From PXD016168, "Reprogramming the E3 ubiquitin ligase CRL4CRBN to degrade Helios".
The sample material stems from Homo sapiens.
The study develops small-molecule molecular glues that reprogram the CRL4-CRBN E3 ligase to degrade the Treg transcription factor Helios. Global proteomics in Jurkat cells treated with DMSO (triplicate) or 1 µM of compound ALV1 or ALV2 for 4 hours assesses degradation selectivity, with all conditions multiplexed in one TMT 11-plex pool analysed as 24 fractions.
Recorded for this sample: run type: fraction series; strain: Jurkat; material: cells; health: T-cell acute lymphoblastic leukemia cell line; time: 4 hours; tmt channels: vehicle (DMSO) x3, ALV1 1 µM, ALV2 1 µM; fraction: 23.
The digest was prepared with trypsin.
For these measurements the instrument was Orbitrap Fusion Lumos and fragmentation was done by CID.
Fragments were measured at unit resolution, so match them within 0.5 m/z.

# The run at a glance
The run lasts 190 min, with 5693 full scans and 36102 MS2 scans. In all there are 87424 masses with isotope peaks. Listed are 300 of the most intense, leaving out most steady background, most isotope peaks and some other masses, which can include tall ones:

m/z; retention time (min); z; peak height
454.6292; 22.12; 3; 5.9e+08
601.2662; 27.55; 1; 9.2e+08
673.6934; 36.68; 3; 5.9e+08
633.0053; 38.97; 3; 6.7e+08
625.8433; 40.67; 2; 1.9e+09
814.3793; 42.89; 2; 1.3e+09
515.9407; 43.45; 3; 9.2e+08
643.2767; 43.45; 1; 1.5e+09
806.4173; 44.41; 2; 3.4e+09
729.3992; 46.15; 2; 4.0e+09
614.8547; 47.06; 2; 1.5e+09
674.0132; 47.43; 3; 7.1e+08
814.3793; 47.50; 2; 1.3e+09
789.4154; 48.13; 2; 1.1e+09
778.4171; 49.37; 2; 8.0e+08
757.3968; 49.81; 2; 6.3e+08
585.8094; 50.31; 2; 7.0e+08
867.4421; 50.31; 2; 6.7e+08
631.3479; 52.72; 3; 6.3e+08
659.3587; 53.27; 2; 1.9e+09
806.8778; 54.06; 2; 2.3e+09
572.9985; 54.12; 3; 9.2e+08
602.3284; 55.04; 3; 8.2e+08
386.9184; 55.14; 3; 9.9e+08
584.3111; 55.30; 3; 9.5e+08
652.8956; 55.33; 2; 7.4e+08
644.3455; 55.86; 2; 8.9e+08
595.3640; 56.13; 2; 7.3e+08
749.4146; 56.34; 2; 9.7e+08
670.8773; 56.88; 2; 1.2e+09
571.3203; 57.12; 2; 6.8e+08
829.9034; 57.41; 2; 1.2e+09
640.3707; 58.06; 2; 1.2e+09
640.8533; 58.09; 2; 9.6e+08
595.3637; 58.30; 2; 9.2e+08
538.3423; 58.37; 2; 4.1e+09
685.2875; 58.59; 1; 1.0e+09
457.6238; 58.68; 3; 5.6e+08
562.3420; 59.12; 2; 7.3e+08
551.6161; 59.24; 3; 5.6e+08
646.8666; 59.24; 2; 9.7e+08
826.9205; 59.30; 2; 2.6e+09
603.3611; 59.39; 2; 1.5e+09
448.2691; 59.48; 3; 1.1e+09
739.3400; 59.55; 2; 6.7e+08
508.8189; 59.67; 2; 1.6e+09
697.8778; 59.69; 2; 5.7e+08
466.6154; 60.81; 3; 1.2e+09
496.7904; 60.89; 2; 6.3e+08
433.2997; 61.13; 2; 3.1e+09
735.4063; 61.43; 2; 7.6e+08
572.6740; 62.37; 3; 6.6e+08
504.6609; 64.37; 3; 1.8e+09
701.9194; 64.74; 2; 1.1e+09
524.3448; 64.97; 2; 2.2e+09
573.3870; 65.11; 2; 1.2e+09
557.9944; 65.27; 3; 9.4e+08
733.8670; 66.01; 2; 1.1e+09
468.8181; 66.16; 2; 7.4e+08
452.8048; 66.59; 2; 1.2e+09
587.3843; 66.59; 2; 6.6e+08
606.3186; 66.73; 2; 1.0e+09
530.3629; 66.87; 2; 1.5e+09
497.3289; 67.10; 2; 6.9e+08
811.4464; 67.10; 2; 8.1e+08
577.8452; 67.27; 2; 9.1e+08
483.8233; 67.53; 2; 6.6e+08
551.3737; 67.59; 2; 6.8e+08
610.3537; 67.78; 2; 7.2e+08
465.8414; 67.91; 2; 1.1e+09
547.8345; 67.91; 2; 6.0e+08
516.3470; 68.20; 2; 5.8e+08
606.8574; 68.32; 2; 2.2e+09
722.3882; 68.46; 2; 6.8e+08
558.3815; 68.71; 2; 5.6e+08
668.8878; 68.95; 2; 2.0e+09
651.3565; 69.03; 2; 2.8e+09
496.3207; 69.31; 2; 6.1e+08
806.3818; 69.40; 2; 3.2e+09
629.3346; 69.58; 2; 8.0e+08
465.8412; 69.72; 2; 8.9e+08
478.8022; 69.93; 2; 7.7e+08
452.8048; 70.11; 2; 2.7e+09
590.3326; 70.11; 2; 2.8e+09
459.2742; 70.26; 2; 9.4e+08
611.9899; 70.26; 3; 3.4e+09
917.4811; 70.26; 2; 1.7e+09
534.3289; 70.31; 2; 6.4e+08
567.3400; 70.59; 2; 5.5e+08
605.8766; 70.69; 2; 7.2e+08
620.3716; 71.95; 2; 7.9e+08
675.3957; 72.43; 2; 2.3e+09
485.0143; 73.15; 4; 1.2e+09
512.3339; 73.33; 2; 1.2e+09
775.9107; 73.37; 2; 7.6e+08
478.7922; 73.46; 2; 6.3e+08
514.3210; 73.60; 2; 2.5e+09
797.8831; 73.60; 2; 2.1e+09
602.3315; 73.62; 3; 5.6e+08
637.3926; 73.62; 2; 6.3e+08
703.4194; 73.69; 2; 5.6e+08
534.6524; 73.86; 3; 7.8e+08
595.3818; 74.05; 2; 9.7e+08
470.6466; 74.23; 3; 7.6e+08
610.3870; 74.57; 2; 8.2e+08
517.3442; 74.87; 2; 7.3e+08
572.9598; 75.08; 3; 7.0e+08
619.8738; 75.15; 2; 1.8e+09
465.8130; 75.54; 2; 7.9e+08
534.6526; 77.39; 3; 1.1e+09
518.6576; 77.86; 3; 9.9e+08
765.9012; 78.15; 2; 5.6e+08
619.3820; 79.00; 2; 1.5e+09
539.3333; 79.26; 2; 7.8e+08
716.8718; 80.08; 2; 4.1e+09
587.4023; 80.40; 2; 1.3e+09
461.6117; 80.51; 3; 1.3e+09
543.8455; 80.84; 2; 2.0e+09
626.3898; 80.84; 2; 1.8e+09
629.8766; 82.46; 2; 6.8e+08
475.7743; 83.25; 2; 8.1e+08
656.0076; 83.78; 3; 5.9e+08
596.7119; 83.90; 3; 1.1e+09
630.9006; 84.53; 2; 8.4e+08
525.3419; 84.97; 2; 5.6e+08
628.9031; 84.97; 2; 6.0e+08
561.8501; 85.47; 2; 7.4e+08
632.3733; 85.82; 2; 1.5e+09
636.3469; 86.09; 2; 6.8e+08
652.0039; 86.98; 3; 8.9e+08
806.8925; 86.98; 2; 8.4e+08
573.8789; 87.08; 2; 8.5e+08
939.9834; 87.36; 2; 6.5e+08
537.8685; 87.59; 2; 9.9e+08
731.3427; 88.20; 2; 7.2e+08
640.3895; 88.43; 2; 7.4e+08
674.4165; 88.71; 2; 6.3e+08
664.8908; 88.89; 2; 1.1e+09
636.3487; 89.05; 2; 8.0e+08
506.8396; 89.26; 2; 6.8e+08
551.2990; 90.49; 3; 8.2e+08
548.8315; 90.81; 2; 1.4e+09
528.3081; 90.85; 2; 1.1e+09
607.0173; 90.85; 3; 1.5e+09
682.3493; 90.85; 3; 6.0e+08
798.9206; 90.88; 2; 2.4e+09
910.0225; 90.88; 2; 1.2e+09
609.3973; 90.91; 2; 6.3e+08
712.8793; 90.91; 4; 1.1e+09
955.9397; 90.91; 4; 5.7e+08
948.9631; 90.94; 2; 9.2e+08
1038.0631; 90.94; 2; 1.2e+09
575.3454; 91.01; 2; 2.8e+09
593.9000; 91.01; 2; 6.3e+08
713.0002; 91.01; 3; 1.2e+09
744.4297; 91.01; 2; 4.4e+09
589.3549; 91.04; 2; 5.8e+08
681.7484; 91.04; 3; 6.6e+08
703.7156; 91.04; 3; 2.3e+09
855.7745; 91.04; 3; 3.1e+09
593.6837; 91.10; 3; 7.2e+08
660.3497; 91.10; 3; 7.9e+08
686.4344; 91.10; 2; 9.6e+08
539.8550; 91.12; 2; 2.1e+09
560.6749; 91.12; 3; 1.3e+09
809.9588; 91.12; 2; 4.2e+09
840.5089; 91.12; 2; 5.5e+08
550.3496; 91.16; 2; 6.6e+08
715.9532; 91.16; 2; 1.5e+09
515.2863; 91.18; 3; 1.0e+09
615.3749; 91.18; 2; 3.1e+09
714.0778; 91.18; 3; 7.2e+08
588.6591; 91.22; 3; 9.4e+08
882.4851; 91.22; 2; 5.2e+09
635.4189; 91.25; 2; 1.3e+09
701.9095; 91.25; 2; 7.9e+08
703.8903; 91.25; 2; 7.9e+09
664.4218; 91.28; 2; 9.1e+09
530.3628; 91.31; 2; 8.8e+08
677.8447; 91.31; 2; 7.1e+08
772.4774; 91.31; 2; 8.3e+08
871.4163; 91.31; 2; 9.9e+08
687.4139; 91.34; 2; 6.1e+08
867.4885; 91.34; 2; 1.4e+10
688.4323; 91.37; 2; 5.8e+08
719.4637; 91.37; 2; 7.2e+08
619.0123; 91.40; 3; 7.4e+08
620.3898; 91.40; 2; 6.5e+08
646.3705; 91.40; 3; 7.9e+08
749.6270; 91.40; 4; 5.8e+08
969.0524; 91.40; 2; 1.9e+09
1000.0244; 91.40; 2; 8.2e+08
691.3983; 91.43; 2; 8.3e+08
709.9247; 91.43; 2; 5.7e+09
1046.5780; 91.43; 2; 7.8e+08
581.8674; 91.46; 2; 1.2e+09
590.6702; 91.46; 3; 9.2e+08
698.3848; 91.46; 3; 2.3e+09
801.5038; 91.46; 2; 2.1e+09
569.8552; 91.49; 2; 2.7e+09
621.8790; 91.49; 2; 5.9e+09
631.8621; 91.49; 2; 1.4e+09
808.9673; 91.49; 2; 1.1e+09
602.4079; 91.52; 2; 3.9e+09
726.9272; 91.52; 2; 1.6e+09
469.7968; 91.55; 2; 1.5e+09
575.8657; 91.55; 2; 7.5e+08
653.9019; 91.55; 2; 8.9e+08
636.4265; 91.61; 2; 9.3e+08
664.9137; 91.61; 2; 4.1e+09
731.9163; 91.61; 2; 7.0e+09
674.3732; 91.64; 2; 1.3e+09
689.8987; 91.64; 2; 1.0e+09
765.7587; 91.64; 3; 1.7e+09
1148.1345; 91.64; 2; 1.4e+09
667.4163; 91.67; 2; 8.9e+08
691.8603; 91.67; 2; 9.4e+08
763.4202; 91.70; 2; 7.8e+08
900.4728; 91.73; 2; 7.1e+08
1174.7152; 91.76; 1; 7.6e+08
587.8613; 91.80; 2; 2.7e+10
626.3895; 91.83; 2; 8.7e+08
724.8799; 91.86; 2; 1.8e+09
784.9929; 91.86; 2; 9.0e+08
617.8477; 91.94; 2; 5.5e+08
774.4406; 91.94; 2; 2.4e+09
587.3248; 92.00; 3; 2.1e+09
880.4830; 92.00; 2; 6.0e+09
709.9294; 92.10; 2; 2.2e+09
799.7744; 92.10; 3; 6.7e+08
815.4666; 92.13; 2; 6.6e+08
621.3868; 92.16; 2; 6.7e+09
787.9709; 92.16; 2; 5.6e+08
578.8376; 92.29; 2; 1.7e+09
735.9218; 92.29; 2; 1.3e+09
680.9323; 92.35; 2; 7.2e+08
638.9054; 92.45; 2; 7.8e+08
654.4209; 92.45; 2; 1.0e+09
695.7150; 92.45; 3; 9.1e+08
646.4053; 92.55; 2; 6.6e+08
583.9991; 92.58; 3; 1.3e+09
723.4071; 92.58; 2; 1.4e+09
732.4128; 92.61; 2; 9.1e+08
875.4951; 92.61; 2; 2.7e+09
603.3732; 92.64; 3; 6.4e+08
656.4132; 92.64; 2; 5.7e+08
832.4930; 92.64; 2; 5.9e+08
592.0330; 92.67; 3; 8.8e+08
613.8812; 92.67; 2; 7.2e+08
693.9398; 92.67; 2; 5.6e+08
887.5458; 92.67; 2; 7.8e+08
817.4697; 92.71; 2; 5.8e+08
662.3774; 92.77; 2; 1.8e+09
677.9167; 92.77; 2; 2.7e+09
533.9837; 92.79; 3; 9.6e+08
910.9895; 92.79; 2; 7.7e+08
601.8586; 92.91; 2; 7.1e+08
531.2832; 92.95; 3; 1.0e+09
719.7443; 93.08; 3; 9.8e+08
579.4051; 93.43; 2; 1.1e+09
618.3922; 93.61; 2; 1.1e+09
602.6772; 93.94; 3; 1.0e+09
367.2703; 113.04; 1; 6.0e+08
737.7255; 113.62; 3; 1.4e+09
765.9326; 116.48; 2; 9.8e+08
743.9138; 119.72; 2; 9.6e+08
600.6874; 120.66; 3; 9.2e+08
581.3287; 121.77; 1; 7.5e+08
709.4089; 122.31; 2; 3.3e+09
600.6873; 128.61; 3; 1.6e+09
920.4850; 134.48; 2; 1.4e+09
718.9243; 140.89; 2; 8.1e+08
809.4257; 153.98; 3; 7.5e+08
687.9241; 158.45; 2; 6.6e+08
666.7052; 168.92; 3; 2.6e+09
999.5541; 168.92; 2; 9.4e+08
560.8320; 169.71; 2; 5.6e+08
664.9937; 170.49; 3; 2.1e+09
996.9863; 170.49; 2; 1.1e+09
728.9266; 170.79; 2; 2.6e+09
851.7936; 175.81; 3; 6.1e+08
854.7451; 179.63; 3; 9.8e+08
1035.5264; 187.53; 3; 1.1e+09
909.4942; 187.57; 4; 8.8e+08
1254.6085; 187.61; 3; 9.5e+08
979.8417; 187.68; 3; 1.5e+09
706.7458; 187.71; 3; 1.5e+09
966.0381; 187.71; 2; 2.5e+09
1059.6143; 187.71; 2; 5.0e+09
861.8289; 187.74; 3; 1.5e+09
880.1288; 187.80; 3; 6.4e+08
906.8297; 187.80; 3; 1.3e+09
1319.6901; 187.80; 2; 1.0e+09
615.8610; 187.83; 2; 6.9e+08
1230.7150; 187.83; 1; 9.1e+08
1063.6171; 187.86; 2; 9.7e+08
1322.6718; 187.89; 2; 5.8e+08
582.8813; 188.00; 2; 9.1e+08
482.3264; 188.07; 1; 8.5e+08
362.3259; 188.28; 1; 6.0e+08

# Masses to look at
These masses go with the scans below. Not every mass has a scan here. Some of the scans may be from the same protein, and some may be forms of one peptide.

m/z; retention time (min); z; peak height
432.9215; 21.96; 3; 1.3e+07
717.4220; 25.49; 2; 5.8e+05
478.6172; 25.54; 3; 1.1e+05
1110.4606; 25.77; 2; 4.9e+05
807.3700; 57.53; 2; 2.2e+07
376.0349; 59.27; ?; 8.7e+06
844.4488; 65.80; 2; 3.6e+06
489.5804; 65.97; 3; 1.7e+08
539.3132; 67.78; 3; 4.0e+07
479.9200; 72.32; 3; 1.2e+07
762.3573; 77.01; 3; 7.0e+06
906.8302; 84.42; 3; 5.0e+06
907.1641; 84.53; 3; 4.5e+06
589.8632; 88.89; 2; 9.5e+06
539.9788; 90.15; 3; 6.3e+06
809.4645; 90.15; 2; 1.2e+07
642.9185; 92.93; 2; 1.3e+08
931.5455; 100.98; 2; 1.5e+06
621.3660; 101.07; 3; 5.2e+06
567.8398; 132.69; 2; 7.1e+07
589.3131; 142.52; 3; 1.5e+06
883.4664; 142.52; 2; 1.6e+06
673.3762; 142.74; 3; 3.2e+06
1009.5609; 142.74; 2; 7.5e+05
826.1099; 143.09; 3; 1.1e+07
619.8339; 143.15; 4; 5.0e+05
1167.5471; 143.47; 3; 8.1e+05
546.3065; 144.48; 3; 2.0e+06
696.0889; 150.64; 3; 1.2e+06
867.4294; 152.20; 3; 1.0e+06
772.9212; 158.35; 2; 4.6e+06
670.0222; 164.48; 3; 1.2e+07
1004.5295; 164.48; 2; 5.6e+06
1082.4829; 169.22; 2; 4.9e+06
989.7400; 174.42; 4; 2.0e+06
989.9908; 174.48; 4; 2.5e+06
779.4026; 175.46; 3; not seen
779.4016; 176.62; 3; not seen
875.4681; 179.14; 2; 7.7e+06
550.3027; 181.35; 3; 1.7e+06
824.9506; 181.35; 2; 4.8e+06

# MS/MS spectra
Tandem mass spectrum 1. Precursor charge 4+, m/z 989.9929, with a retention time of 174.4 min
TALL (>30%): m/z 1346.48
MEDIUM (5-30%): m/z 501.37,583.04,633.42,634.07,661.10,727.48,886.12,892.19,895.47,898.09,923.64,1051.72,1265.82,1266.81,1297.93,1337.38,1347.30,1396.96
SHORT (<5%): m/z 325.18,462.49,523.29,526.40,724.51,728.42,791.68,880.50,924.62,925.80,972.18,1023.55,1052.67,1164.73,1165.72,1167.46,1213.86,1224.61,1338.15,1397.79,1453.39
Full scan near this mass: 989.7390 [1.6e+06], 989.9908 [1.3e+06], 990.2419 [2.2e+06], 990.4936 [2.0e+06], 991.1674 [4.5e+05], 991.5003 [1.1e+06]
Explained peaks: y5 (523.29); y7 (724.51); y9 (895.47); y10 (1023.55); y12 (1167.46); y13 (1224.61); y24^2 (1213.86); y26^2 (1297.93); y27^2 (1346.48); y28^2 (1396.96); y29^2 (1453.39); b3 (501.37); b5 (727.48); b7 (923.64); b8 (1051.72); b8^2 (526.40); b9 (1164.73); b9^2 (583.04); b10 (1265.82); b10^2 (633.42); y27-H2O^2 (1337.38); b5 M+1 (728.42); b7 M+1 (924.62); b8 M+1 (1052.67); b9 M+1 (1165.72); b10 M+1 (1266.81)
Likeliest peptide: (tmt)-SLAPEPVQITPPAPSAQQSWAQAFGGSQGNSNSSSSR selected as M+1 - 90%
Protein: Bridge-like lipid transfer protein family member 3A (BLTP3A, Q6BDS2)

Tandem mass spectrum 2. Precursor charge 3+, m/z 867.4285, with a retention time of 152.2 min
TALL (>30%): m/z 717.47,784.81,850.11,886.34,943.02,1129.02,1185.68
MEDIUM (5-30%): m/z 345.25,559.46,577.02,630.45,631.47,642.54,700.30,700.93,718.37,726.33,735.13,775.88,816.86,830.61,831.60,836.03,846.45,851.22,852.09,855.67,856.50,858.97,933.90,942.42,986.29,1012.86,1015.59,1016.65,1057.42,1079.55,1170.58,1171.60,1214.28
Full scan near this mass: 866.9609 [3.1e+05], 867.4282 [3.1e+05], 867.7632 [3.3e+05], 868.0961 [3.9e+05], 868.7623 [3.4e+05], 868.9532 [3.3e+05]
Explained peaks: y3 (345.25); y5 (559.46); y6 (630.45); y7 (717.47); y8 (830.61); y10 (1015.59); b8 (1057.42); b9 (1170.58); b11^2 (700.30); b15^2 (886.34); b17^2 (986.29); b20^2 (1129.02); b12-H2O^2 (735.13); b16^2 or a7 (942.42); y6 M+1 (631.47); y7 M+1 (718.37); y10 M+1 (1016.65); b9 M+1 (1171.60)
Likeliest peptide: (tmt)-TM(ox)M(ox)AC(cam)GGSIQTSVNALSADVLGR - 90%
Protein: T-complex protein 1 subunit eta (CCT7, Q99832)

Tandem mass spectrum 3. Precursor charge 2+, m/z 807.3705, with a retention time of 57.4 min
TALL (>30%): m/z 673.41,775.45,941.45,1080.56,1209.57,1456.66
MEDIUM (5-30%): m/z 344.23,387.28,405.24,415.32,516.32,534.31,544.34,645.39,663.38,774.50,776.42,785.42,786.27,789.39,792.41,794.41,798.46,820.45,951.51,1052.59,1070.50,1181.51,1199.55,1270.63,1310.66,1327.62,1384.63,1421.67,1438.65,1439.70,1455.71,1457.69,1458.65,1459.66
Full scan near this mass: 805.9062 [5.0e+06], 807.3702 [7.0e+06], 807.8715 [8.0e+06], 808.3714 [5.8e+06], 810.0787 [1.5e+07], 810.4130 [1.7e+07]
Explained peaks: y3 (405.24); y4 (534.31); y5 (663.38); y6 (794.41); y7 (941.45); y8 (1070.50); y9 (1199.55); y10 (1270.63); y11 (1327.62); b2 (344.23); b3 (415.32); b4 (544.34); b5 (673.41); b6 (820.45); b7 (951.51); b8 (1080.56); b9 (1209.57); b10 (1310.66); b11 (1439.70); y9-H2O (1181.51); b11-H2O (1421.67); a5 (645.39); a6 (792.41); a8 (1052.59); a4 or y4-H2O (516.32); parent-H2O^2 (798.46)
Likeliest peptide: (tmt)-GGAEQ(deam)FMEETER - 99%
Protein: T-complex protein 1 subunit eta (CCT7, Q99832)

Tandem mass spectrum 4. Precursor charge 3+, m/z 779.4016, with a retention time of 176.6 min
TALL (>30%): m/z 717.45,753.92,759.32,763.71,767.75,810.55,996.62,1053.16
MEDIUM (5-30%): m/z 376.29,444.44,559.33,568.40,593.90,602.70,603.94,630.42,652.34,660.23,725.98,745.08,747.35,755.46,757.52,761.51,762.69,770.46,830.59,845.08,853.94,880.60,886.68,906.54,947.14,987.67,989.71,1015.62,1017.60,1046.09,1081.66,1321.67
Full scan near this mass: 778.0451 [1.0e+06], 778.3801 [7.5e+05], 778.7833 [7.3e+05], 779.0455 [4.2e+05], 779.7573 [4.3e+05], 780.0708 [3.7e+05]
Compared with scan 2, the neutral mass is about 264.08 Da lighter. Recurring here: that scan's y5, y6, y7, y8 and y10. Moved by the same mass, divided by the ion's charge: scan 2's b9 to 906.54 (b7 here), b11^2 to 568.40 (b9^2 here), b15^2 to 753.92 (b13^2 here), b17^2 to 853.94 (b15^2 here), b20^2 to 996.62 (b18^2 here).
Explained peaks: y4 (444.44); y5 (559.33); y6 (630.42); y7 (717.45); y8 (830.59); y10 (1015.62); b7 (906.54); b9^2 (568.40); b11 (1321.67); b13^2 (753.92); b14^2 (810.55); b15^2 (853.94); b17^2 (947.14); b18^2 (996.62); b19^2 (1053.16); b20^2 (1081.66); y15-H2O^2 (763.71); b8-NH3 (1017.60); b13-H2O^2 (745.08); b16-H2O^2 (880.60); b18-H2O^2 (987.67); b11-H2O^2 or y13^2 (652.34)
Likeliest peptide: (tmt)-MAC(cam)GGSIQTSVNALSADVLGR - 90%
Protein: T-complex protein 1 subunit eta (CCT7, Q99832)

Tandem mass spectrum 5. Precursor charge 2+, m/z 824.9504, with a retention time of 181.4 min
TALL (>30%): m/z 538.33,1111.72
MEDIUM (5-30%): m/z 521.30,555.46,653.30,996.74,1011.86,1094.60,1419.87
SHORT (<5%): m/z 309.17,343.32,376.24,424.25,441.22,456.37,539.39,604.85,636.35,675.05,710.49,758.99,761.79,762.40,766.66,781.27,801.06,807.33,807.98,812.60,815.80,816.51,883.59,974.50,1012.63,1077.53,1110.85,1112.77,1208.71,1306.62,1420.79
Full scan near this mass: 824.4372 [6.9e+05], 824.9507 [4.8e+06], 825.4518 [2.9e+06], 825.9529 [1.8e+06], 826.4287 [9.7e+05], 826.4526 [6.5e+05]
Explained peaks: y5 (538.33); y6 (653.30); y10 (1094.60); b1 (343.32); b2 (456.37); b3 (555.46); b5 (812.60); b6 (883.59); b7 (996.74); b8 (1111.72); b9 (1208.71); b11 (1419.87); y4-NH3 (424.25); y5-NH3 (521.30); y5 M+1 (539.39); b8 M+1 (1112.77); b11 M+1 (1420.79)
Likeliest peptide: (tmt)-LLVPC(cam)ALDPPNPN - 99%
Protein: SUMO-activating enzyme subunit 2 (UBA2, Q9UBT2)

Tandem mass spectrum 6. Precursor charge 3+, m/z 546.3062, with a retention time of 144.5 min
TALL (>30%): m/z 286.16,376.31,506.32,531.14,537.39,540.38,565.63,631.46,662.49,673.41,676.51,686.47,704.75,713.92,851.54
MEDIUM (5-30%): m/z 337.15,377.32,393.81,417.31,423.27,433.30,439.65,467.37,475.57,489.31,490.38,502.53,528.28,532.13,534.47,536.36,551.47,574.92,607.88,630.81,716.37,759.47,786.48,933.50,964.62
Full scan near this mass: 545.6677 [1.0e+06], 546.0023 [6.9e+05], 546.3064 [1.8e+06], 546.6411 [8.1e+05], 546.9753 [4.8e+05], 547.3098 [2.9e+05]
Explained peaks: no assignments
Likeliest peptide: unidentified

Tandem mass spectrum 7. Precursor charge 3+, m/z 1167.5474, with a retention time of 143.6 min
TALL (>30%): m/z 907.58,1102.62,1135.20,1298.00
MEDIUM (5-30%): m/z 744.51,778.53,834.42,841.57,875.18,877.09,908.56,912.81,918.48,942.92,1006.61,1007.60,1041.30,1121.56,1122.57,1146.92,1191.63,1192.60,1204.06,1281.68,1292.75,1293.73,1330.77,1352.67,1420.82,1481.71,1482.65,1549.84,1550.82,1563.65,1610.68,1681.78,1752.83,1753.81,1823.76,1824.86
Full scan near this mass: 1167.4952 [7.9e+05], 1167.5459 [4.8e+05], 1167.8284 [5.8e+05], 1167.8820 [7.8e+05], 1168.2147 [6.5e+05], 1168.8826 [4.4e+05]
Explained peaks: y4 (778.53); y5 (907.58); y6 (1006.61); y8 (1191.63); y9 (1292.75); y10 (1420.82); y11 (1549.84); y13^2 (875.18); b5 (834.42); b8 (1121.56); b10 (1352.67); b11 (1481.71); b12 (1610.68); b13 (1681.78); b13^2 (841.57); b14 (1752.83); b14^2 (877.09); b15 (1823.76); b15^2 (912.81); b17^2 (1041.30); b22^2 (1298.00); b26^2 (1563.65); b9 or y21-H2O^2 (1281.68); y5 M+1 (908.56); y6 M+1 (1007.60); b8 M+1 (1122.57); y8 M+1 (1192.60); y9 M+1 (1293.73); b11 M+1 (1482.65); y11 M+1 (1550.82); b14 M+1 (1753.81); b15 M+1 (1824.86)
Likeliest peptide: (tmt)-C(cam)SDEISSLC(cam)AEEAAAQEQTGQVEEC(cam)LK(tmt) - 99%
Protein: Golgi apparatus protein 1 (GLG1, Q92896)

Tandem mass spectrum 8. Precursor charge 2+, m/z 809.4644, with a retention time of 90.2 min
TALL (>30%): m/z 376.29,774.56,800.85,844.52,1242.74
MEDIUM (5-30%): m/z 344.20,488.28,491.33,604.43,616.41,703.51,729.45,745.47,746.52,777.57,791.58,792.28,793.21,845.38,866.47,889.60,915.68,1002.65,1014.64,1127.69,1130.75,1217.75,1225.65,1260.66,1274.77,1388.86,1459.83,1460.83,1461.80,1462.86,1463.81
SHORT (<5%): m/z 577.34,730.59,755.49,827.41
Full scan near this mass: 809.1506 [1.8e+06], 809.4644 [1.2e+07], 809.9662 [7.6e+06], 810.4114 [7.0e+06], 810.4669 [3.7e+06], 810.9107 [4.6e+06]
Explained peaks: y1 (376.29); y2 (491.33); y3 (604.43); y4 (703.51); y5 (774.56); y6 (889.60); y7 (1002.65); y8 (1130.75); y9 (1217.75); y10 (1274.77); b1 (344.20); b3 (488.28); b4 (616.41); b5 (729.45); b6 (844.52); b7 (915.68); b8 (1014.64); b9 (1127.69); b10 (1242.74); b6-NH3 (827.41); b10-NH3 (1225.65); parent-H2O^2 (800.85); b5 M+1 (730.59); b6 M+1 (845.38)
Likeliest peptide: (tmt)-NGSQIDAVLDK(tmt) - 99%
Protein: Intermembrane lipid transfer protein VPS13C (VPS13C, Q709C8)

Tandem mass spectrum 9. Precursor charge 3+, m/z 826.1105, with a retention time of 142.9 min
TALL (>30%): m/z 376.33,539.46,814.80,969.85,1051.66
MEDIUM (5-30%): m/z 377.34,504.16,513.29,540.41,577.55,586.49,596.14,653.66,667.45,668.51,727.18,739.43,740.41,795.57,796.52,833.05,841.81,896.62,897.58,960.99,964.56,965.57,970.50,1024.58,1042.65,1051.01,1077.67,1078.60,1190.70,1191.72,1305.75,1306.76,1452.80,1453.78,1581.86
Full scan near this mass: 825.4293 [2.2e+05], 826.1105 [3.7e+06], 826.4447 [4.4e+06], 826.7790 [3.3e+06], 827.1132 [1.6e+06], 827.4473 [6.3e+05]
Explained peaks: y1 (376.33); y3 (667.45); y4 (795.57); y5 (896.62); y6 (1024.58); y7^2 (586.49); b3 (513.29); b5 (739.43); b7 (964.56); b8 (1077.67); b9 (1190.70); b9^2 (596.14); b10 (1305.75); b10^2 (653.66); b11 (1452.80); b11^2 (727.18); b13^2 (841.81); b15^2 (969.85); b16^2 (1051.01); y2 or b8^2 (539.46); y1 M+1 (377.34); y3 M+1 (668.51); b5 M+1 (740.41); y4 M+1 (796.52); y5 M+1 (897.58); b8 M+1 (1078.60)
Likeliest peptide: (tmt)-PGEPEPQILDFQTQQYK(tmt) - 99%
Protein: Peroxisomal acyl-coenzyme A oxidase 1 (ACOX1, Q15067)

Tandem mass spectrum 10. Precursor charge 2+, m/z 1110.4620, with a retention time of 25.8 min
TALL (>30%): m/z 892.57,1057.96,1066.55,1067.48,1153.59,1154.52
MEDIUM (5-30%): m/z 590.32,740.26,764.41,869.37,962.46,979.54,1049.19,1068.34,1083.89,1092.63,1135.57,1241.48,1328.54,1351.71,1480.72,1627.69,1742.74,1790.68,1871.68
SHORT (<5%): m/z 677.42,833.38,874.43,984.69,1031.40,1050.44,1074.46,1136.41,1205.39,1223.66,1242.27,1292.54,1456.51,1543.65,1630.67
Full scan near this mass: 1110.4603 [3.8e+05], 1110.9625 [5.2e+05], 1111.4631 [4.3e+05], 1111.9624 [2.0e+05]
Explained peaks: y6 (740.26); y7 (869.37); y9 (1067.48); y11 (1241.48); y12 (1328.54); y13 (1456.51); y14 (1543.65); y15 (1630.67); y16 (1790.68); b3 (590.32); b4 (677.42); b5 (764.41); b6 (892.57); b7 (979.54); b8 (1066.55); b9 (1153.59); b11 (1351.71); b12 (1480.72); b13 (1627.69); b14 (1742.74); b15 (1871.68); y9-NH3 (1050.44); b6-H2O (874.43); b7-NH3 (962.46); b9-H2O (1135.57); y9 M+1 (1068.34)
Likeliest peptide: (tmt)-SLC(cam)SSQSSSPTEM(ox)DENES - 99%
Protein: TRAF-interacting protein with FHA domain-containing protein A (TIFA, Q96CG3)

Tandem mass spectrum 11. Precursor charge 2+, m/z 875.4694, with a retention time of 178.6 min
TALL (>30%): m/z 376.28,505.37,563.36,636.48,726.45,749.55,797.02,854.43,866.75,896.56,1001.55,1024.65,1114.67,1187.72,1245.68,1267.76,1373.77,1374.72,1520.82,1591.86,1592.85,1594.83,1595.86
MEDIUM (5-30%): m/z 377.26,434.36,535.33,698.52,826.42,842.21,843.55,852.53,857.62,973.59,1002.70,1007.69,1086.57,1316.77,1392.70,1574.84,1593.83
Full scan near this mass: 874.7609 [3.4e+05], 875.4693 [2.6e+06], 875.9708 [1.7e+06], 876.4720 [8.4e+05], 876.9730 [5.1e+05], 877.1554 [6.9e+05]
Explained peaks: y1 (376.28); y2 (505.37); y3 (636.48); y4 (749.55); y5 (896.56); y6 (1024.65); y7 (1187.72); y8 (1316.77); y9 (1373.77); b1 (377.26); b2 (434.36); b3 (563.36); b4 (726.45); b5 (854.43); b6 (1001.55); b7 (1114.67); b8 (1245.68); b9 (1374.72); y6-NH3 (1007.69); a3 (535.33); a4 (698.52); a5 (826.42); a6 (973.59); a7 (1086.57); parent-H2O^2 (866.75); b6 M+1 (1002.70)
Likeliest peptide: (tmt)-FGEYQFLMEK(tmt) - 99%
Protein: TRAF-interacting protein with FHA domain-containing protein A (TIFA, Q96CG3)

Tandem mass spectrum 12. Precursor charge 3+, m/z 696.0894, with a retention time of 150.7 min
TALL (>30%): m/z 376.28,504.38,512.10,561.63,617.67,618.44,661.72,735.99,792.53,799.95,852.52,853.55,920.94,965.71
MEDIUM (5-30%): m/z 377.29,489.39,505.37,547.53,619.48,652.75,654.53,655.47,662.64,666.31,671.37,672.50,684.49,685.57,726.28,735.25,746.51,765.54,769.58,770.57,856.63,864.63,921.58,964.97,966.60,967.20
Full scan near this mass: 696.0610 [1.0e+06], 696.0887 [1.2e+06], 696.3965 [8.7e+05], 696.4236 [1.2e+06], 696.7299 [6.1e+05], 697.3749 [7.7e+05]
Explained peaks: y1 (376.28); y2 (489.39); y3 (618.44); y4 (765.54); y5 (852.52); y6 (965.71); b5^2 (512.10); b6^2 (561.63); b7^2 (617.67); b8^2 (661.72); b9^2 (735.25); b10^2 (799.95); y1 M+1 (377.29); y3 M+1 (619.48); y6 M+1 (966.60)
Likeliest peptide: (tmt)-K(tmt)FNSSVLSFEIK(tmt) - 99%
Protein: TRAF-interacting protein with FHA domain-containing protein A (TIFA, Q96CG3)

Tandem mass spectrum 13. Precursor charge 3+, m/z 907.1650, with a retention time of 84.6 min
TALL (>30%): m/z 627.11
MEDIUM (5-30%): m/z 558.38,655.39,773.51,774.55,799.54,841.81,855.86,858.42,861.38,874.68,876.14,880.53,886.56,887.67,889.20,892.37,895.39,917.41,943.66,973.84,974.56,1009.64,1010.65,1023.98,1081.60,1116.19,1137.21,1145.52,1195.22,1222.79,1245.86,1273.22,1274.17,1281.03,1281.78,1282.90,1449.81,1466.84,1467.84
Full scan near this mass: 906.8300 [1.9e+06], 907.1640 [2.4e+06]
Explained peaks: y6 (655.39); y8 (799.54); y10 (1009.64); y12^2 (627.11); y18^2 (917.41); y19^2 (973.84); y22^2 (1145.52); b5 (773.51); b6 (886.56); b7 (943.66); b12 (1466.84); b14^2 (855.86); b12-NH3 (1449.81); y5 or b3 (558.38); b5 M+1 (774.55); b6 M+1 (887.67); y10 M+1 (1010.65)
Likeliest peptide: (tmt)-TVQSQIGPPLTDSRPLGSPPNATR selected as M+1 - 85%
Protein: PHD finger protein 12 (PHF12, Q96QT6)

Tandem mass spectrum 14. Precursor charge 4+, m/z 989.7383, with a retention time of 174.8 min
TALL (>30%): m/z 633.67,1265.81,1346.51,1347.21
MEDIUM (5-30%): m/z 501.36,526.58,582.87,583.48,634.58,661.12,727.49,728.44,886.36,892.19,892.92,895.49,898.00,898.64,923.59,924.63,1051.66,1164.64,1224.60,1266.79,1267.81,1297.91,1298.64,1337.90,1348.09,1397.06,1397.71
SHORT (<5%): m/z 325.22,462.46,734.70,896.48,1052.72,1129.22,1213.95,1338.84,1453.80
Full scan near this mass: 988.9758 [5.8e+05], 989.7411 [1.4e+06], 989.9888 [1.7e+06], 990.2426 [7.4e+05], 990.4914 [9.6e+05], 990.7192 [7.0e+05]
Explained peaks: y9 (895.49); y13 (1224.60); y26^2 (1297.91); y27^2 (1346.51); y28^2 (1397.06); b3 (501.36); b5 (727.49); b7 (923.59); b7^2 (462.46); b8 (1051.66); b8^2 (526.58); b9 (1164.64); b9^2 (582.87); b10 (1265.81); b10^2 (633.67); b5 M+1 (728.44); y9 M+1 (896.48); b7 M+1 (924.63); b8 M+1 (1052.72); b10 M+1 (1266.79)
Likeliest peptide: (tmt)-SLAPEPVQITPPAPSAQQSWAQAFGGSQGNSNSSSSR - 90%
Protein: Bridge-like lipid transfer protein family member 3A (BLTP3A, Q6BDS2)

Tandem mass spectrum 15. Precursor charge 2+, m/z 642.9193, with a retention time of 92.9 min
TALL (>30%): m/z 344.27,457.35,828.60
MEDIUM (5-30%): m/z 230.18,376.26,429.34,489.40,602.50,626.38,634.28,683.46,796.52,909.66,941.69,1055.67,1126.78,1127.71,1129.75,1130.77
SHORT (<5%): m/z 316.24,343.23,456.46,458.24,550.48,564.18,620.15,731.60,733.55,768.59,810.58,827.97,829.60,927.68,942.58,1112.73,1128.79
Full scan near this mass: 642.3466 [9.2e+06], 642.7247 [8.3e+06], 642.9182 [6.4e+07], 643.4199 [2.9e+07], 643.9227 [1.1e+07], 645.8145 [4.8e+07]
Explained peaks: y1 (376.26); y2 (489.40); y3 (602.50); y4 (731.60); y5 (828.60); y6 (941.69); b1 (344.27); b2 (457.35); b4 (683.46); b5 (796.52); b6 (909.66); y5-H2O (810.58); a1 (316.24); a2 (429.34); parent-H2O^2 (634.28); b2 M+1 (458.24); y5 M+1 (829.60); y6 M+1 (942.58)
Likeliest peptide: (tmt)-NIPEILK(tmt) - 99%
Protein: Intermembrane lipid transfer protein VPS13C (VPS13C, Q709C8)

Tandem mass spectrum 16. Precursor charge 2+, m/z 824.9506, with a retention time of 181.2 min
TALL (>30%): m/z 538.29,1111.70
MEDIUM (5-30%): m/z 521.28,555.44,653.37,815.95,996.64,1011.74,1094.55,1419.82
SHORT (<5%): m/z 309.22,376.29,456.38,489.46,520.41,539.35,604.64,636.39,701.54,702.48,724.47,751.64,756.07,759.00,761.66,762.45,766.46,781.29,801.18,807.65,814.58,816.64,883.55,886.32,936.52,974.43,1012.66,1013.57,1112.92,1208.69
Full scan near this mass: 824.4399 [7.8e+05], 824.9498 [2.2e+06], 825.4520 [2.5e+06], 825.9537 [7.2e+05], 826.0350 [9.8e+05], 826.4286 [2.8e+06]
The same precursor as scan 5 and at about the same time. Shared peaks include that scan's b6, b7, b8, b9, b11, y5, y6 and y10.
Explained peaks: y5 (538.29); y6 (653.37); y7 (766.46); y10 (1094.55); b2 (456.38); b3 (555.44); b6 (883.55); b7 (996.64); b8 (1111.70); b9 (1208.69); b11 (1419.82); y5-NH3 (521.28); parent-H2O^2 (815.95); y5 M+1 (539.35)
Likeliest peptide: (tmt)-LLVPC(cam)ALDPPNPN - 99%
Protein: SUMO-activating enzyme subunit 2 (UBA2, Q9UBT2)

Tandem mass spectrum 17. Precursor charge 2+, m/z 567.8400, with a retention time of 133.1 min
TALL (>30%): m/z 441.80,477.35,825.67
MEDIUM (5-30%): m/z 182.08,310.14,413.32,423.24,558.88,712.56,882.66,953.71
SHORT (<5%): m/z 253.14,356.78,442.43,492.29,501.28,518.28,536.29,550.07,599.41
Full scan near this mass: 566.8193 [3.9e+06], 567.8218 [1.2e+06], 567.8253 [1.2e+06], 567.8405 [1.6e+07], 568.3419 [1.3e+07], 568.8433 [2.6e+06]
Explained peaks: y1 (182.08); y2 (253.14); y3 (310.14); y4 (423.24); y5 (536.29); b3 (599.41); b4 (712.56); b5 (825.67); b6 (882.66); b7 (953.71); y5-H2O (518.28); parent-H2O^2 (558.88)
Likeliest peptide: (tmt)-QQLLIGAY - 99%
Protein: T-complex protein 1 subunit eta (CCT7, Q99832)

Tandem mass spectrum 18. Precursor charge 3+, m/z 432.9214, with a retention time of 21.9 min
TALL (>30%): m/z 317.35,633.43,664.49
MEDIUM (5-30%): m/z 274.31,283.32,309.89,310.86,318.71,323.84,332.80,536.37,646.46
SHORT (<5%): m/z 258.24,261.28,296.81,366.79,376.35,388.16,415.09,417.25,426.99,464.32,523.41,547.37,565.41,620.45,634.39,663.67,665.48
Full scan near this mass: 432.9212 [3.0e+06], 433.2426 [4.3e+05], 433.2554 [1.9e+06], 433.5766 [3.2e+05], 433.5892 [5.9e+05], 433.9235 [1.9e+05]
Explained peaks: y1 (376.35); y2 (536.37); y3 (633.43); y3^2 (317.35); y4^2 (366.79); b2 (464.32); b3 (565.41); b3^2 (283.32); b4 (664.49); b4^2 (332.80); b3-H2O (547.37); b3-H2O^2 (274.31); b4-H2O (646.46); b4-H2O^2 (323.84); y3 M+1 (634.39); b4 M+1 (665.48)
Likeliest peptide: (tmt)-PHTVPC(cam)K(tmt) - 99%
Protein: Small ribosomal subunit protein uS5 (RPS2, P15880)

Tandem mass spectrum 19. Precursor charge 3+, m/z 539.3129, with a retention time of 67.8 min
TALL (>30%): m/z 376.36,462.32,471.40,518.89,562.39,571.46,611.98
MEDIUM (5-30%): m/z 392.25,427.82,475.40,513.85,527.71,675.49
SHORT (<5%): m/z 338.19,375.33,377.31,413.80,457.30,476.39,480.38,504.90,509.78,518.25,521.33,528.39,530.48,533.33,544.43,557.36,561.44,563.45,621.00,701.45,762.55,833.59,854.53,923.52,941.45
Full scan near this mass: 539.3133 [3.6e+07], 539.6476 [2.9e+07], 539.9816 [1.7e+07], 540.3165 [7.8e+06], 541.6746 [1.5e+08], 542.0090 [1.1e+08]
Explained peaks: y1 (376.36); y2 (475.40); y3 (562.39); y4 (675.49); y5 (762.55); y6 (833.59); b5^2 (392.25); b6^2 (427.82); b7 (941.45); b7^2 (471.40); b8^2 (527.71); b9^2 (571.46); b10^2 (621.00); b7-H2O (923.52); b8-H2O^2 (518.89); b10-H2O^2 (611.98); b2-H2O or b7-H2O^2 (462.32); parent-H2O^3 (533.33); y1 M+1 (377.31); y2 M+1 (476.39); y3 M+1 (563.45)
Likeliest peptide: (tmt)-IHGMDASISVK(tmt) - 99%
Protein: Intermembrane lipid transfer protein VPS13C (VPS13C, Q709C8)

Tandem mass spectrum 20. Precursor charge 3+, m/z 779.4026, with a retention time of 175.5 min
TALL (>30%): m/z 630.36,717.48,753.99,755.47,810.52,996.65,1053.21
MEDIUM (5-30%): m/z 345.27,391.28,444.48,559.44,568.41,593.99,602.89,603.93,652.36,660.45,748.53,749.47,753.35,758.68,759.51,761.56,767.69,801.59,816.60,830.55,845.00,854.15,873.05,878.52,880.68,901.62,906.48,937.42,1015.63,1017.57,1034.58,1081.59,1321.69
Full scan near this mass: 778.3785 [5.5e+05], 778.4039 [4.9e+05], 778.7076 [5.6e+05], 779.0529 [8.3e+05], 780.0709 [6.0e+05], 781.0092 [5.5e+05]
Same precursor as scan 4. Recurring here: scan 4's b19^2, b20^2, y4, y5, y6, y7, y8 and y10.
Explained peaks: y3 (345.27); y4 (444.48); y5 (559.44); y6 (630.36); y7 (717.48); y8 (830.55); y9 (901.62); y10 (1015.63); y18^2 (873.05); b7 (906.48); b8 (1034.58); b9^2 (568.41); b11 (1321.69); b13^2 (753.99); b14^2 (810.52); b15^2 (854.15); b18^2 (996.65); b19^2 (1053.21); b20^2 (1081.59); b8-NH3 (1017.57); b10-H2O^2 (602.89); b14-H2O^2 (801.59); b16-H2O^2 (880.68); a7 (878.52)
Likeliest peptide: (tmt)-MAC(cam)GGSIQTSVNALSADVLGR - 99%
Protein: T-complex protein 1 subunit eta (CCT7, Q99832)

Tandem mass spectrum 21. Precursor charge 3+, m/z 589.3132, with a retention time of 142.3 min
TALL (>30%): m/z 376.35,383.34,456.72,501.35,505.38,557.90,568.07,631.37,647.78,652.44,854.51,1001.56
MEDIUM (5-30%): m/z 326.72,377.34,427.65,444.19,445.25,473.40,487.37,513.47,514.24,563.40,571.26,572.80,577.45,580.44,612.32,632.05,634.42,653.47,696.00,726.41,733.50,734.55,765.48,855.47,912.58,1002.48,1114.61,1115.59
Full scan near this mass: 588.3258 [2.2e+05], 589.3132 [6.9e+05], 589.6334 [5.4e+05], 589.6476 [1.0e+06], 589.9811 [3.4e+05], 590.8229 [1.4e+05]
Against scan 11, this peptide measures about 15.99 Da heavier. Recurring here: that scan's b1, b3, b4, b5, b6, b7, y1 and y2. Shifted by that mass: scan 11's y3 to 652.44, y4 to 765.48, y5 to 912.58.
Explained peaks: y1 (376.35); y2 (505.38); y3 (652.44); y3^2 (326.72); y4 (765.48); y4^2 (383.34); y5 (912.58); y5^2 (456.72); b1 (377.34); b3 (563.40); b4 (726.41); b5 (854.51); b5^2 (427.65); b6 (1001.56); b6^2 (501.35); b7 (1114.61); b7^2 (557.90); b8^2 (631.37); y2-H2O (487.37); y3-H2O (634.42); y3 M+1 (653.47); b5 M+1 (855.47); b6 M+1 (1002.48); b7 M+1 (1115.59)
Likeliest peptide: (tmt)-FGEYQFLM(ox)EK(tmt) - 99%
Protein: TRAF-interacting protein with FHA domain-containing protein A (TIFA, Q96CG3)

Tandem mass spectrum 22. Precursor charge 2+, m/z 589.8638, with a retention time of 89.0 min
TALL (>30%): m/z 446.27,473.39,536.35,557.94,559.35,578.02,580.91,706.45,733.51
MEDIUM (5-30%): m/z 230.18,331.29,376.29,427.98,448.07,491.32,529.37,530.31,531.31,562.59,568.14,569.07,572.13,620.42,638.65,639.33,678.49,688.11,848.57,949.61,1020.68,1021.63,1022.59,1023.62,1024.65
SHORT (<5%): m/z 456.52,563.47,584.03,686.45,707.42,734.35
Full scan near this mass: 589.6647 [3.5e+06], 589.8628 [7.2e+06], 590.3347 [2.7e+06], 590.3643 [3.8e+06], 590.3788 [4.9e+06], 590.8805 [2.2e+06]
Explained peaks: no assignments
Likeliest peptide: unidentified

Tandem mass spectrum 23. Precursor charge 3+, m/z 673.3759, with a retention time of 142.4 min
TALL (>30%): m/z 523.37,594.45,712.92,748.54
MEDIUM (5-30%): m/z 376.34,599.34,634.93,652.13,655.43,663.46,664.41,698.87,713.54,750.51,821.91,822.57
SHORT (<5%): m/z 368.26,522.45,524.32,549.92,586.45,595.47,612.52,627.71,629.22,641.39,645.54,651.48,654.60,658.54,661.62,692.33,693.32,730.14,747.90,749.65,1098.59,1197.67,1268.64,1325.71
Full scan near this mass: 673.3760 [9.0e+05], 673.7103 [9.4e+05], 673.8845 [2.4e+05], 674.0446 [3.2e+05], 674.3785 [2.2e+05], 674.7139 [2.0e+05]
Explained peaks: y1 (376.34); y2 (523.37); y3 (594.45); y5 (750.51); b7 (655.43); b11 (1098.59); b11^2 (549.92); b12 (1197.67); b12^2 (599.34); b13 (1268.64); b13^2 (634.93); b14 (1325.71); b14^2 (663.46); b15^2 (712.92); b16^2 (748.54); b17^2 (821.91); y2 M+1 (524.32); y3 M+1 (595.47)
Likeliest peptide: VQGGALEDSQLVAGVAFK(tmt) - 90%
Protein: T-complex protein 1 subunit eta (CCT7, Q99832)

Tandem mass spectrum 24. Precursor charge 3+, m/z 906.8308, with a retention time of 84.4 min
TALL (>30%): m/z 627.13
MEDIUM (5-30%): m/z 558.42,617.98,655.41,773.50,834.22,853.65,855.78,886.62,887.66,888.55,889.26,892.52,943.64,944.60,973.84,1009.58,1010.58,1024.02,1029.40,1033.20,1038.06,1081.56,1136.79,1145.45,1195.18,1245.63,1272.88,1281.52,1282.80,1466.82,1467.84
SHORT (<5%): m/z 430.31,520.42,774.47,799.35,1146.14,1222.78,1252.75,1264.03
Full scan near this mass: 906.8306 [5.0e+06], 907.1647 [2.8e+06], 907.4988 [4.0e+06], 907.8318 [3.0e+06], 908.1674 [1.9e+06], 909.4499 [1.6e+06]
Explained peaks: y6 (655.41); y8 (799.35); y10 (1009.58); y12 (1252.75); y12^2 (627.13); y19^2 (973.84); y22^2 (1145.45); b2 (430.31); b5 (773.50); b6 (886.62); b7 (943.64); b12 (1466.82); b14^2 (855.78); b23^2 (1272.88); y12-H2O^2 (617.98); y21^2 or b19^2 (1081.56); b5 M+1 (774.47); b6 M+1 (887.66); b7 M+1 (944.60); y10 M+1 (1010.58)
Likeliest peptide: (tmt)-TVQSQIGPPLTDSRPLGSPPNATR - 90%
Protein: PHD finger protein 12 (PHF12, Q96QT6)

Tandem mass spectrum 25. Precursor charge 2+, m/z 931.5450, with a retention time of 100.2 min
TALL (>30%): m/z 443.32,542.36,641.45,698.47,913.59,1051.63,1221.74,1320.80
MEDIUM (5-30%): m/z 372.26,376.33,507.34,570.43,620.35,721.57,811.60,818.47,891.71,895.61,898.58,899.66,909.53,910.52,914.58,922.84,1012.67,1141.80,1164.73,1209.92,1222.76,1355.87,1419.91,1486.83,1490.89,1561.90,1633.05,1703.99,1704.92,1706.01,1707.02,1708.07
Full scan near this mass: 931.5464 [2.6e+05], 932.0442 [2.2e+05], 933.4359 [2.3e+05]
Explained peaks: y1 (376.33); y2 (507.34); y3 (620.35); y4 (721.57); y7 (1051.63); y8 (1164.73); y9 (1221.74); y10 (1320.80); y11 (1419.91); y12 (1490.89); y13 (1561.90); b2 (372.26); b3 (443.32); b4 (542.36); b5 (641.45); b6 (698.47); b7 (811.60); b9 (1012.67); b10 (1141.80); b12 (1355.87); b13 (1486.83); parent-H2O^2 (922.84); y9 M+1 (1222.76)
Likeliest peptide: (tmt)-AAAVVGINSETIMK(tmt) - 99%
Protein: Bifunctional methylenetetrahydrofolate dehydrogenase/cyclohydrolase, mitochondrial (MTHFD2, P13995)

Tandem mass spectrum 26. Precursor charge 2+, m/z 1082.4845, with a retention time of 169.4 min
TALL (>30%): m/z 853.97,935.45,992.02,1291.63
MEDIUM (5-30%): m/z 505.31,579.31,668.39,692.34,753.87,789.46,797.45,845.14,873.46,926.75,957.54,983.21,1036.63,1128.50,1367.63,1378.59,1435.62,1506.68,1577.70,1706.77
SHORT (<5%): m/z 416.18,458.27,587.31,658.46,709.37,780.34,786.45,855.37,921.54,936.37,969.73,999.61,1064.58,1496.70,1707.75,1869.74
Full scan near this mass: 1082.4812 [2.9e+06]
Explained peaks: y3 (458.27); y4 (587.31); y5 (658.46); y7 (786.45); y8 (873.46); y9 (1036.63); y12 (1367.63); y13 (1496.70); b2 (505.31); b3 (668.39); b4 (797.45); b5 (957.54); b7 (1128.50); b8 (1291.63); b9 (1378.59); b10 (1435.62); b11 (1506.68); b12 (1577.70); b13 (1706.77); b14 (1869.74); y8-H2O (855.37); b4-NH3 (780.34); b13 M+1 (1707.75)
Likeliest peptide: (tmt)-FQYEC(cam)GNYSGAAEYLY - 99%
Protein: Eukaryotic translation initiation factor 3 subunit E (EIF3E, P60228)

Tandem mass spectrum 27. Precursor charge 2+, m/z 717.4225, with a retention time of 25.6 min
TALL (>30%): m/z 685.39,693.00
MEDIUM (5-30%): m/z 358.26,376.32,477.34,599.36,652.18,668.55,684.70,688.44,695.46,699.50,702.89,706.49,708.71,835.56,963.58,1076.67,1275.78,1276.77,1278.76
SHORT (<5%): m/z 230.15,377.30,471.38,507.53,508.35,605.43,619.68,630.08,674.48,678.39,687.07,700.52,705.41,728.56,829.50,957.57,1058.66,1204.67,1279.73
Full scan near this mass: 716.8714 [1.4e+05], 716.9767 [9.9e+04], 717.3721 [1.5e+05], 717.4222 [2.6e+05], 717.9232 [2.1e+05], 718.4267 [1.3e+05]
Explained peaks: y1 (376.32); y2 (477.34); y3 (605.43); y4 (706.49); y5 (835.56); y6 (963.58); y7 (1076.67); b1 (358.26); b2 (471.38); b3 (599.36); b4 (728.56); b5 (829.50); b6 (957.57); y4-H2O (688.44); parent-H2O^2 (708.71)
Likeliest peptide: (tmt)-QLQETQTK(tmt) - 99%
Protein: Kinesin-like protein KIF15 (KIF15, Q9NS87)

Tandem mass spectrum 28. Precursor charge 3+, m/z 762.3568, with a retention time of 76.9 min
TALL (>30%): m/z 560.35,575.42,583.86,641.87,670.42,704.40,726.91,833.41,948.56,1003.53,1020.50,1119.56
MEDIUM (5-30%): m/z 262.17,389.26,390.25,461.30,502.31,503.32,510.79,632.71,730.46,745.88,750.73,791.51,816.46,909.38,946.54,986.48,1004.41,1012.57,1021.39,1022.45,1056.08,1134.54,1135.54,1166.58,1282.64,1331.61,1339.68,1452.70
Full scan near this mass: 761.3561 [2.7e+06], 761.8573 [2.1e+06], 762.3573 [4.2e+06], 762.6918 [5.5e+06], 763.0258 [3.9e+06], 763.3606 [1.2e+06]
Explained peaks: y2 (262.17); y3 (390.25); y4 (461.30); y5 (575.42); y6 (704.40); y7 (833.41); y8 (946.54); y9 (1003.53); y9^2 (502.31); y10 (1166.58); y10^2 (583.86); b5^2 (389.26); b7 (1020.50); b7^2 (510.79); b8 (1119.56); b8^2 (560.35); b9 (1282.64); b9^2 (641.87); b10 (1339.68); b10^2 (670.42); b11 (1452.70); b11^2 (726.91); b12^2 (791.51); b15^2 (948.56); b16^2 (1012.57); b17^2 (1056.08); y7-NH3 (816.46); y9-NH3 (986.48); y13-H2O^2 (745.88); y9 M+1 (1004.41); b7 M+1 (1021.39)
Likeliest peptide: (tmt)-MATDEENVYGLEENAQSR - 99%
Protein: GTPase IMAP family member 1 (GIMAP1, Q8WWP7)

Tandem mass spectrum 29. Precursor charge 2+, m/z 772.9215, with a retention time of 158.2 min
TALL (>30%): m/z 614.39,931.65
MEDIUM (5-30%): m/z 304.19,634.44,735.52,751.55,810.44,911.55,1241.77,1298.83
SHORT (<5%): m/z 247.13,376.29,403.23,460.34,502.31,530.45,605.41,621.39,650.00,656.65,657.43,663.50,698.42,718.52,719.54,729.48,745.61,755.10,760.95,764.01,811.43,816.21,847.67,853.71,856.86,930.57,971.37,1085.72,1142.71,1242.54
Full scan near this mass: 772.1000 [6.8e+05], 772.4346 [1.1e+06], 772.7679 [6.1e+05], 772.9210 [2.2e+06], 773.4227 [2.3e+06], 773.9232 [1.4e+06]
Explained peaks: y2 (247.13); y3 (304.19); y4 (403.23); y7 (614.39); y9 (810.44); y10 (911.55); b4 (634.44); b5 (735.52); b7 (931.65); b9 (1085.72); b10 (1142.71); b11 (1241.77); b12 (1298.83); parent-H2O^2 (764.01); y9 M+1 (811.43)
Likeliest peptide: (tmt)-AGYITPVPGGVGPM - 99%
Protein: Bifunctional methylenetetrahydrofolate dehydrogenase/cyclohydrolase, mitochondrial (MTHFD2, P13995)

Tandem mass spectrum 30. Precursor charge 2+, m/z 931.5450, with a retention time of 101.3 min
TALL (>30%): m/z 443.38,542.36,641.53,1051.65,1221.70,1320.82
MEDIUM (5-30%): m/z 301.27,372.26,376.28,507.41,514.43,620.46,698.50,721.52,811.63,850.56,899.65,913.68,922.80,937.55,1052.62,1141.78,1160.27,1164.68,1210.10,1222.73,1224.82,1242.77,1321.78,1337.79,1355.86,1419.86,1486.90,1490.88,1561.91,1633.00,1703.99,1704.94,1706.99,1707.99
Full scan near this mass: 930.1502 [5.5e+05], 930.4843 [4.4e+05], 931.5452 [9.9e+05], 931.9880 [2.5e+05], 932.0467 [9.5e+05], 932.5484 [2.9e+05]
Same precursor as scan 25. The peaks in common include scan 25's y4, y7, y8, y9, y10, y11, y12 and y13.
Explained peaks: y1 (376.28); y2 (507.41); y3 (620.46); y4 (721.52); y5 (850.56); y6 (937.55); y7 (1051.65); y8 (1164.68); y9 (1221.70); y10 (1320.82); y11 (1419.86); y12 (1490.88); y13 (1561.91); b1 (301.27); b2 (372.26); b3 (443.38); b4 (542.36); b5 (641.53); b6 (698.50); b7 (811.63); b10 (1141.78); b11 (1242.77); b12 (1355.86); b13 (1486.90); b11-H2O (1224.82); b12-H2O (1337.79); a4 (514.43); parent-H2O^2 (922.80); y7 M+1 (1052.62); y9 M+1 (1222.73); y10 M+1 (1321.78)
Likeliest peptide: (tmt)-AAAVVGINSETIMK(tmt) - 99%
Protein: Bifunctional methylenetetrahydrofolate dehydrogenase/cyclohydrolase, mitochondrial (MTHFD2, P13995)

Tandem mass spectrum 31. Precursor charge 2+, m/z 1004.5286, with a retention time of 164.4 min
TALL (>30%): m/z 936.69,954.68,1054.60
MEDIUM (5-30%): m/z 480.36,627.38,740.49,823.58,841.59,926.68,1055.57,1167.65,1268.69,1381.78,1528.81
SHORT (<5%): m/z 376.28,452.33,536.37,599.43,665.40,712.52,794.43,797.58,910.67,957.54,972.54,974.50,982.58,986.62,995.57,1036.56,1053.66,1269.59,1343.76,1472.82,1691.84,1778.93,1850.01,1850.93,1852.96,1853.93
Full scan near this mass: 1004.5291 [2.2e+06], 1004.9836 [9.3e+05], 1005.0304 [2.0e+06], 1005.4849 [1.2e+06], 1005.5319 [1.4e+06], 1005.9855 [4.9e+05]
Explained peaks: y1 (376.28); y2 (536.37); y3 (665.40); y4 (794.43); y5 (957.54); y6 (1054.60); y7 (1167.65); y8 (1268.69); y9 (1381.78); y10 (1528.81); y11 (1691.84); b2 (480.36); b3 (627.38); b4 (740.49); b5 (841.59); b6 (954.68); b9 (1343.76); b10 (1472.82); y6-H2O (1036.56); b5-H2O (823.58); b6-H2O (936.69); a2 (452.33); a3 (599.43); a4 (712.52); a6 (926.68); parent-H2O^2 (995.57); y6 M+1 (1055.57); y8 M+1 (1269.59)
Likeliest peptide: (tmt)-SYFLTIPYEEC(cam)K(tmt) - 99%
Protein: Nicotinamide riboside kinase 1 (NMRK1, Q9NWW6)

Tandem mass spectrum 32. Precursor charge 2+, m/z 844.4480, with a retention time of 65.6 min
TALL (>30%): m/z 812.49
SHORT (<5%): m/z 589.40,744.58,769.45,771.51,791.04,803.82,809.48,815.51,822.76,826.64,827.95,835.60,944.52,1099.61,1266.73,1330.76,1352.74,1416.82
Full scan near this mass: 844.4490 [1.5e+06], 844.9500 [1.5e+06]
Explained peaks: b4 (589.40); b6 (815.51); b7 (944.52); b11 (1416.82); parent-H2O^2 (835.60)
Likeliest peptide: (tmt)-QSGSPEEM(ox)VLLPR - 90%
Protein: Intermembrane lipid transfer protein VPS13C (VPS13C, Q709C8)

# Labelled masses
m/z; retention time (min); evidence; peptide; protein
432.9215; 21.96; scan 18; (tmt)-PHTVPC(cam)K(tmt); RPS2
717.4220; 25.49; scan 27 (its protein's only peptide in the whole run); (tmt)-QLQETQTK(tmt); KIF15 (rests on one peptide)
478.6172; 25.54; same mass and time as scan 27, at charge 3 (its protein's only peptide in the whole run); (tmt)-QLQETQTK(tmt); KIF15 (rests on one peptide)
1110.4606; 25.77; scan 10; (tmt)-SLC(cam)SSQSSSPTEM(ox)DENES; TIFA
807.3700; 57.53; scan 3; (tmt)-GGAEQ(deam)FMEETER; CCT7
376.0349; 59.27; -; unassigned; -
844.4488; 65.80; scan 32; (tmt)-QSGSPEEM(ox)VLLPR; VPS13C
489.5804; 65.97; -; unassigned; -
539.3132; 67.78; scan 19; (tmt)-IHGMDASISVK(tmt); VPS13C
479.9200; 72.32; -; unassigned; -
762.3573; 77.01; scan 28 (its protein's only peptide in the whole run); (tmt)-MATDEENVYGLEENAQSR; GIMAP1 (rests on one peptide)
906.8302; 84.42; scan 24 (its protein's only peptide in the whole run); (tmt)-TVQSQIGPPLTDSRPLGSPPNATR; PHF12 (rests on one peptide)
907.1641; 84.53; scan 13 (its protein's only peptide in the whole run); (tmt)-TVQSQIGPPLTDSRPLGSPPNATR selected as M+1; PHF12 (rests on one peptide)
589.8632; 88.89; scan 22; unassigned; -
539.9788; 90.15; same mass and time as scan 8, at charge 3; (tmt)-NGSQIDAVLDK(tmt); VPS13C
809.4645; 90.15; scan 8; (tmt)-NGSQIDAVLDK(tmt); VPS13C
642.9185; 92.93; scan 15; (tmt)-NIPEILK(tmt); VPS13C
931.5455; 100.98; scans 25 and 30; (tmt)-AAAVVGINSETIMK(tmt); MTHFD2
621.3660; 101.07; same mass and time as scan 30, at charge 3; (tmt)-AAAVVGINSETIMK(tmt); MTHFD2
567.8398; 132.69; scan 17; (tmt)-QQLLIGAY; CCT7
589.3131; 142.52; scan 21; (tmt)-FGEYQFLM(ox)EK(tmt); TIFA
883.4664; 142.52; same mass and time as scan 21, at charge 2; (tmt)-FGEYQFLM(ox)EK(tmt); TIFA
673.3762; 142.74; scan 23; VQGGALEDSQLVAGVAFK(tmt); CCT7
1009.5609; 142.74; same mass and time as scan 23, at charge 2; VQGGALEDSQLVAGVAFK(tmt); CCT7
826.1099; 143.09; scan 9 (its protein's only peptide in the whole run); (tmt)-PGEPEPQILDFQTQQYK(tmt); ACOX1 (rests on one peptide)
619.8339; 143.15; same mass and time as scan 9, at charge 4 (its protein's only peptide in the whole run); (tmt)-PGEPEPQILDFQTQQYK(tmt); ACOX1 (rests on one peptide)
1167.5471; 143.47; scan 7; (tmt)-C(cam)SDEISSLC(cam)AEEAAAQEQTGQVEEC(cam)LK(tmt); GLG1
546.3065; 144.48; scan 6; unassigned; -
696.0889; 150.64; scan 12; (tmt)-K(tmt)FNSSVLSFEIK(tmt); TIFA
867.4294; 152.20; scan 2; (tmt)-TM(ox)M(ox)AC(cam)GGSIQTSVNALSADVLGR; CCT7
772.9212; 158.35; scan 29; (tmt)-AGYITPVPGGVGPM; MTHFD2
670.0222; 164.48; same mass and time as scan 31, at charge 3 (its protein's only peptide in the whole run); (tmt)-SYFLTIPYEEC(cam)K(tmt); NMRK1 (rests on one peptide)
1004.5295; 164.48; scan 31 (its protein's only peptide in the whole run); (tmt)-SYFLTIPYEEC(cam)K(tmt); NMRK1 (rests on one peptide)
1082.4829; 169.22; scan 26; (tmt)-FQYEC(cam)GNYSGAAEYLY; EIF3E
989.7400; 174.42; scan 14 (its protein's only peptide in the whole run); (tmt)-SLAPEPVQITPPAPSAQQSWAQAFGGSQGNSNSSSSR; BLTP3A (rests on one peptide)
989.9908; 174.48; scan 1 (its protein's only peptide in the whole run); (tmt)-SLAPEPVQITPPAPSAQQSWAQAFGGSQGNSNSSSSR selected as M+1; BLTP3A (rests on one peptide)
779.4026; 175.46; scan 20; (tmt)-MAC(cam)GGSIQTSVNALSADVLGR; CCT7
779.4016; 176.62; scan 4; (tmt)-MAC(cam)GGSIQTSVNALSADVLGR; CCT7
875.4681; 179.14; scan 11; (tmt)-FGEYQFLMEK(tmt); TIFA
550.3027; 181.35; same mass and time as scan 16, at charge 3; (tmt)-LLVPC(cam)ALDPPNPN; UBA2
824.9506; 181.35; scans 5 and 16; (tmt)-LLVPC(cam)ALDPPNPN; UBA2

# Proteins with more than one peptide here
- Scans 2, 3, 4, 17, 20 and 23: 5 peptides of T-complex protein 1 subunit eta (CCT7, Q99832). These scans cover residues 200-217, 322-344, 376-387 and 431-438 of its 543 residues.
- Scans 8, 15, 19 and 32: 4 peptides of Intermembrane lipid transfer protein VPS13C (VPS13C, Q709C8). These scans cover residues 548-554, 1624-1634, 2037-2047 and 2992-3004 of its 3753 residues.
- Scans 10, 11, 12 and 21: 3 peptides of TRAF-interacting protein with FHA domain-containing protein A (TIFA, Q96CG3). These scans cover residues 77-88, 119-128 and 167-184 of its 184 residues.
- Scans 25, 29 and 30: 2 peptides of Bifunctional methylenetetrahydrofolate dehydrogenase/cyclohydrolase, mitochondrial (MTHFD2, P13995). These scans cover residues 91-104 and 302-315 of its 350 residues.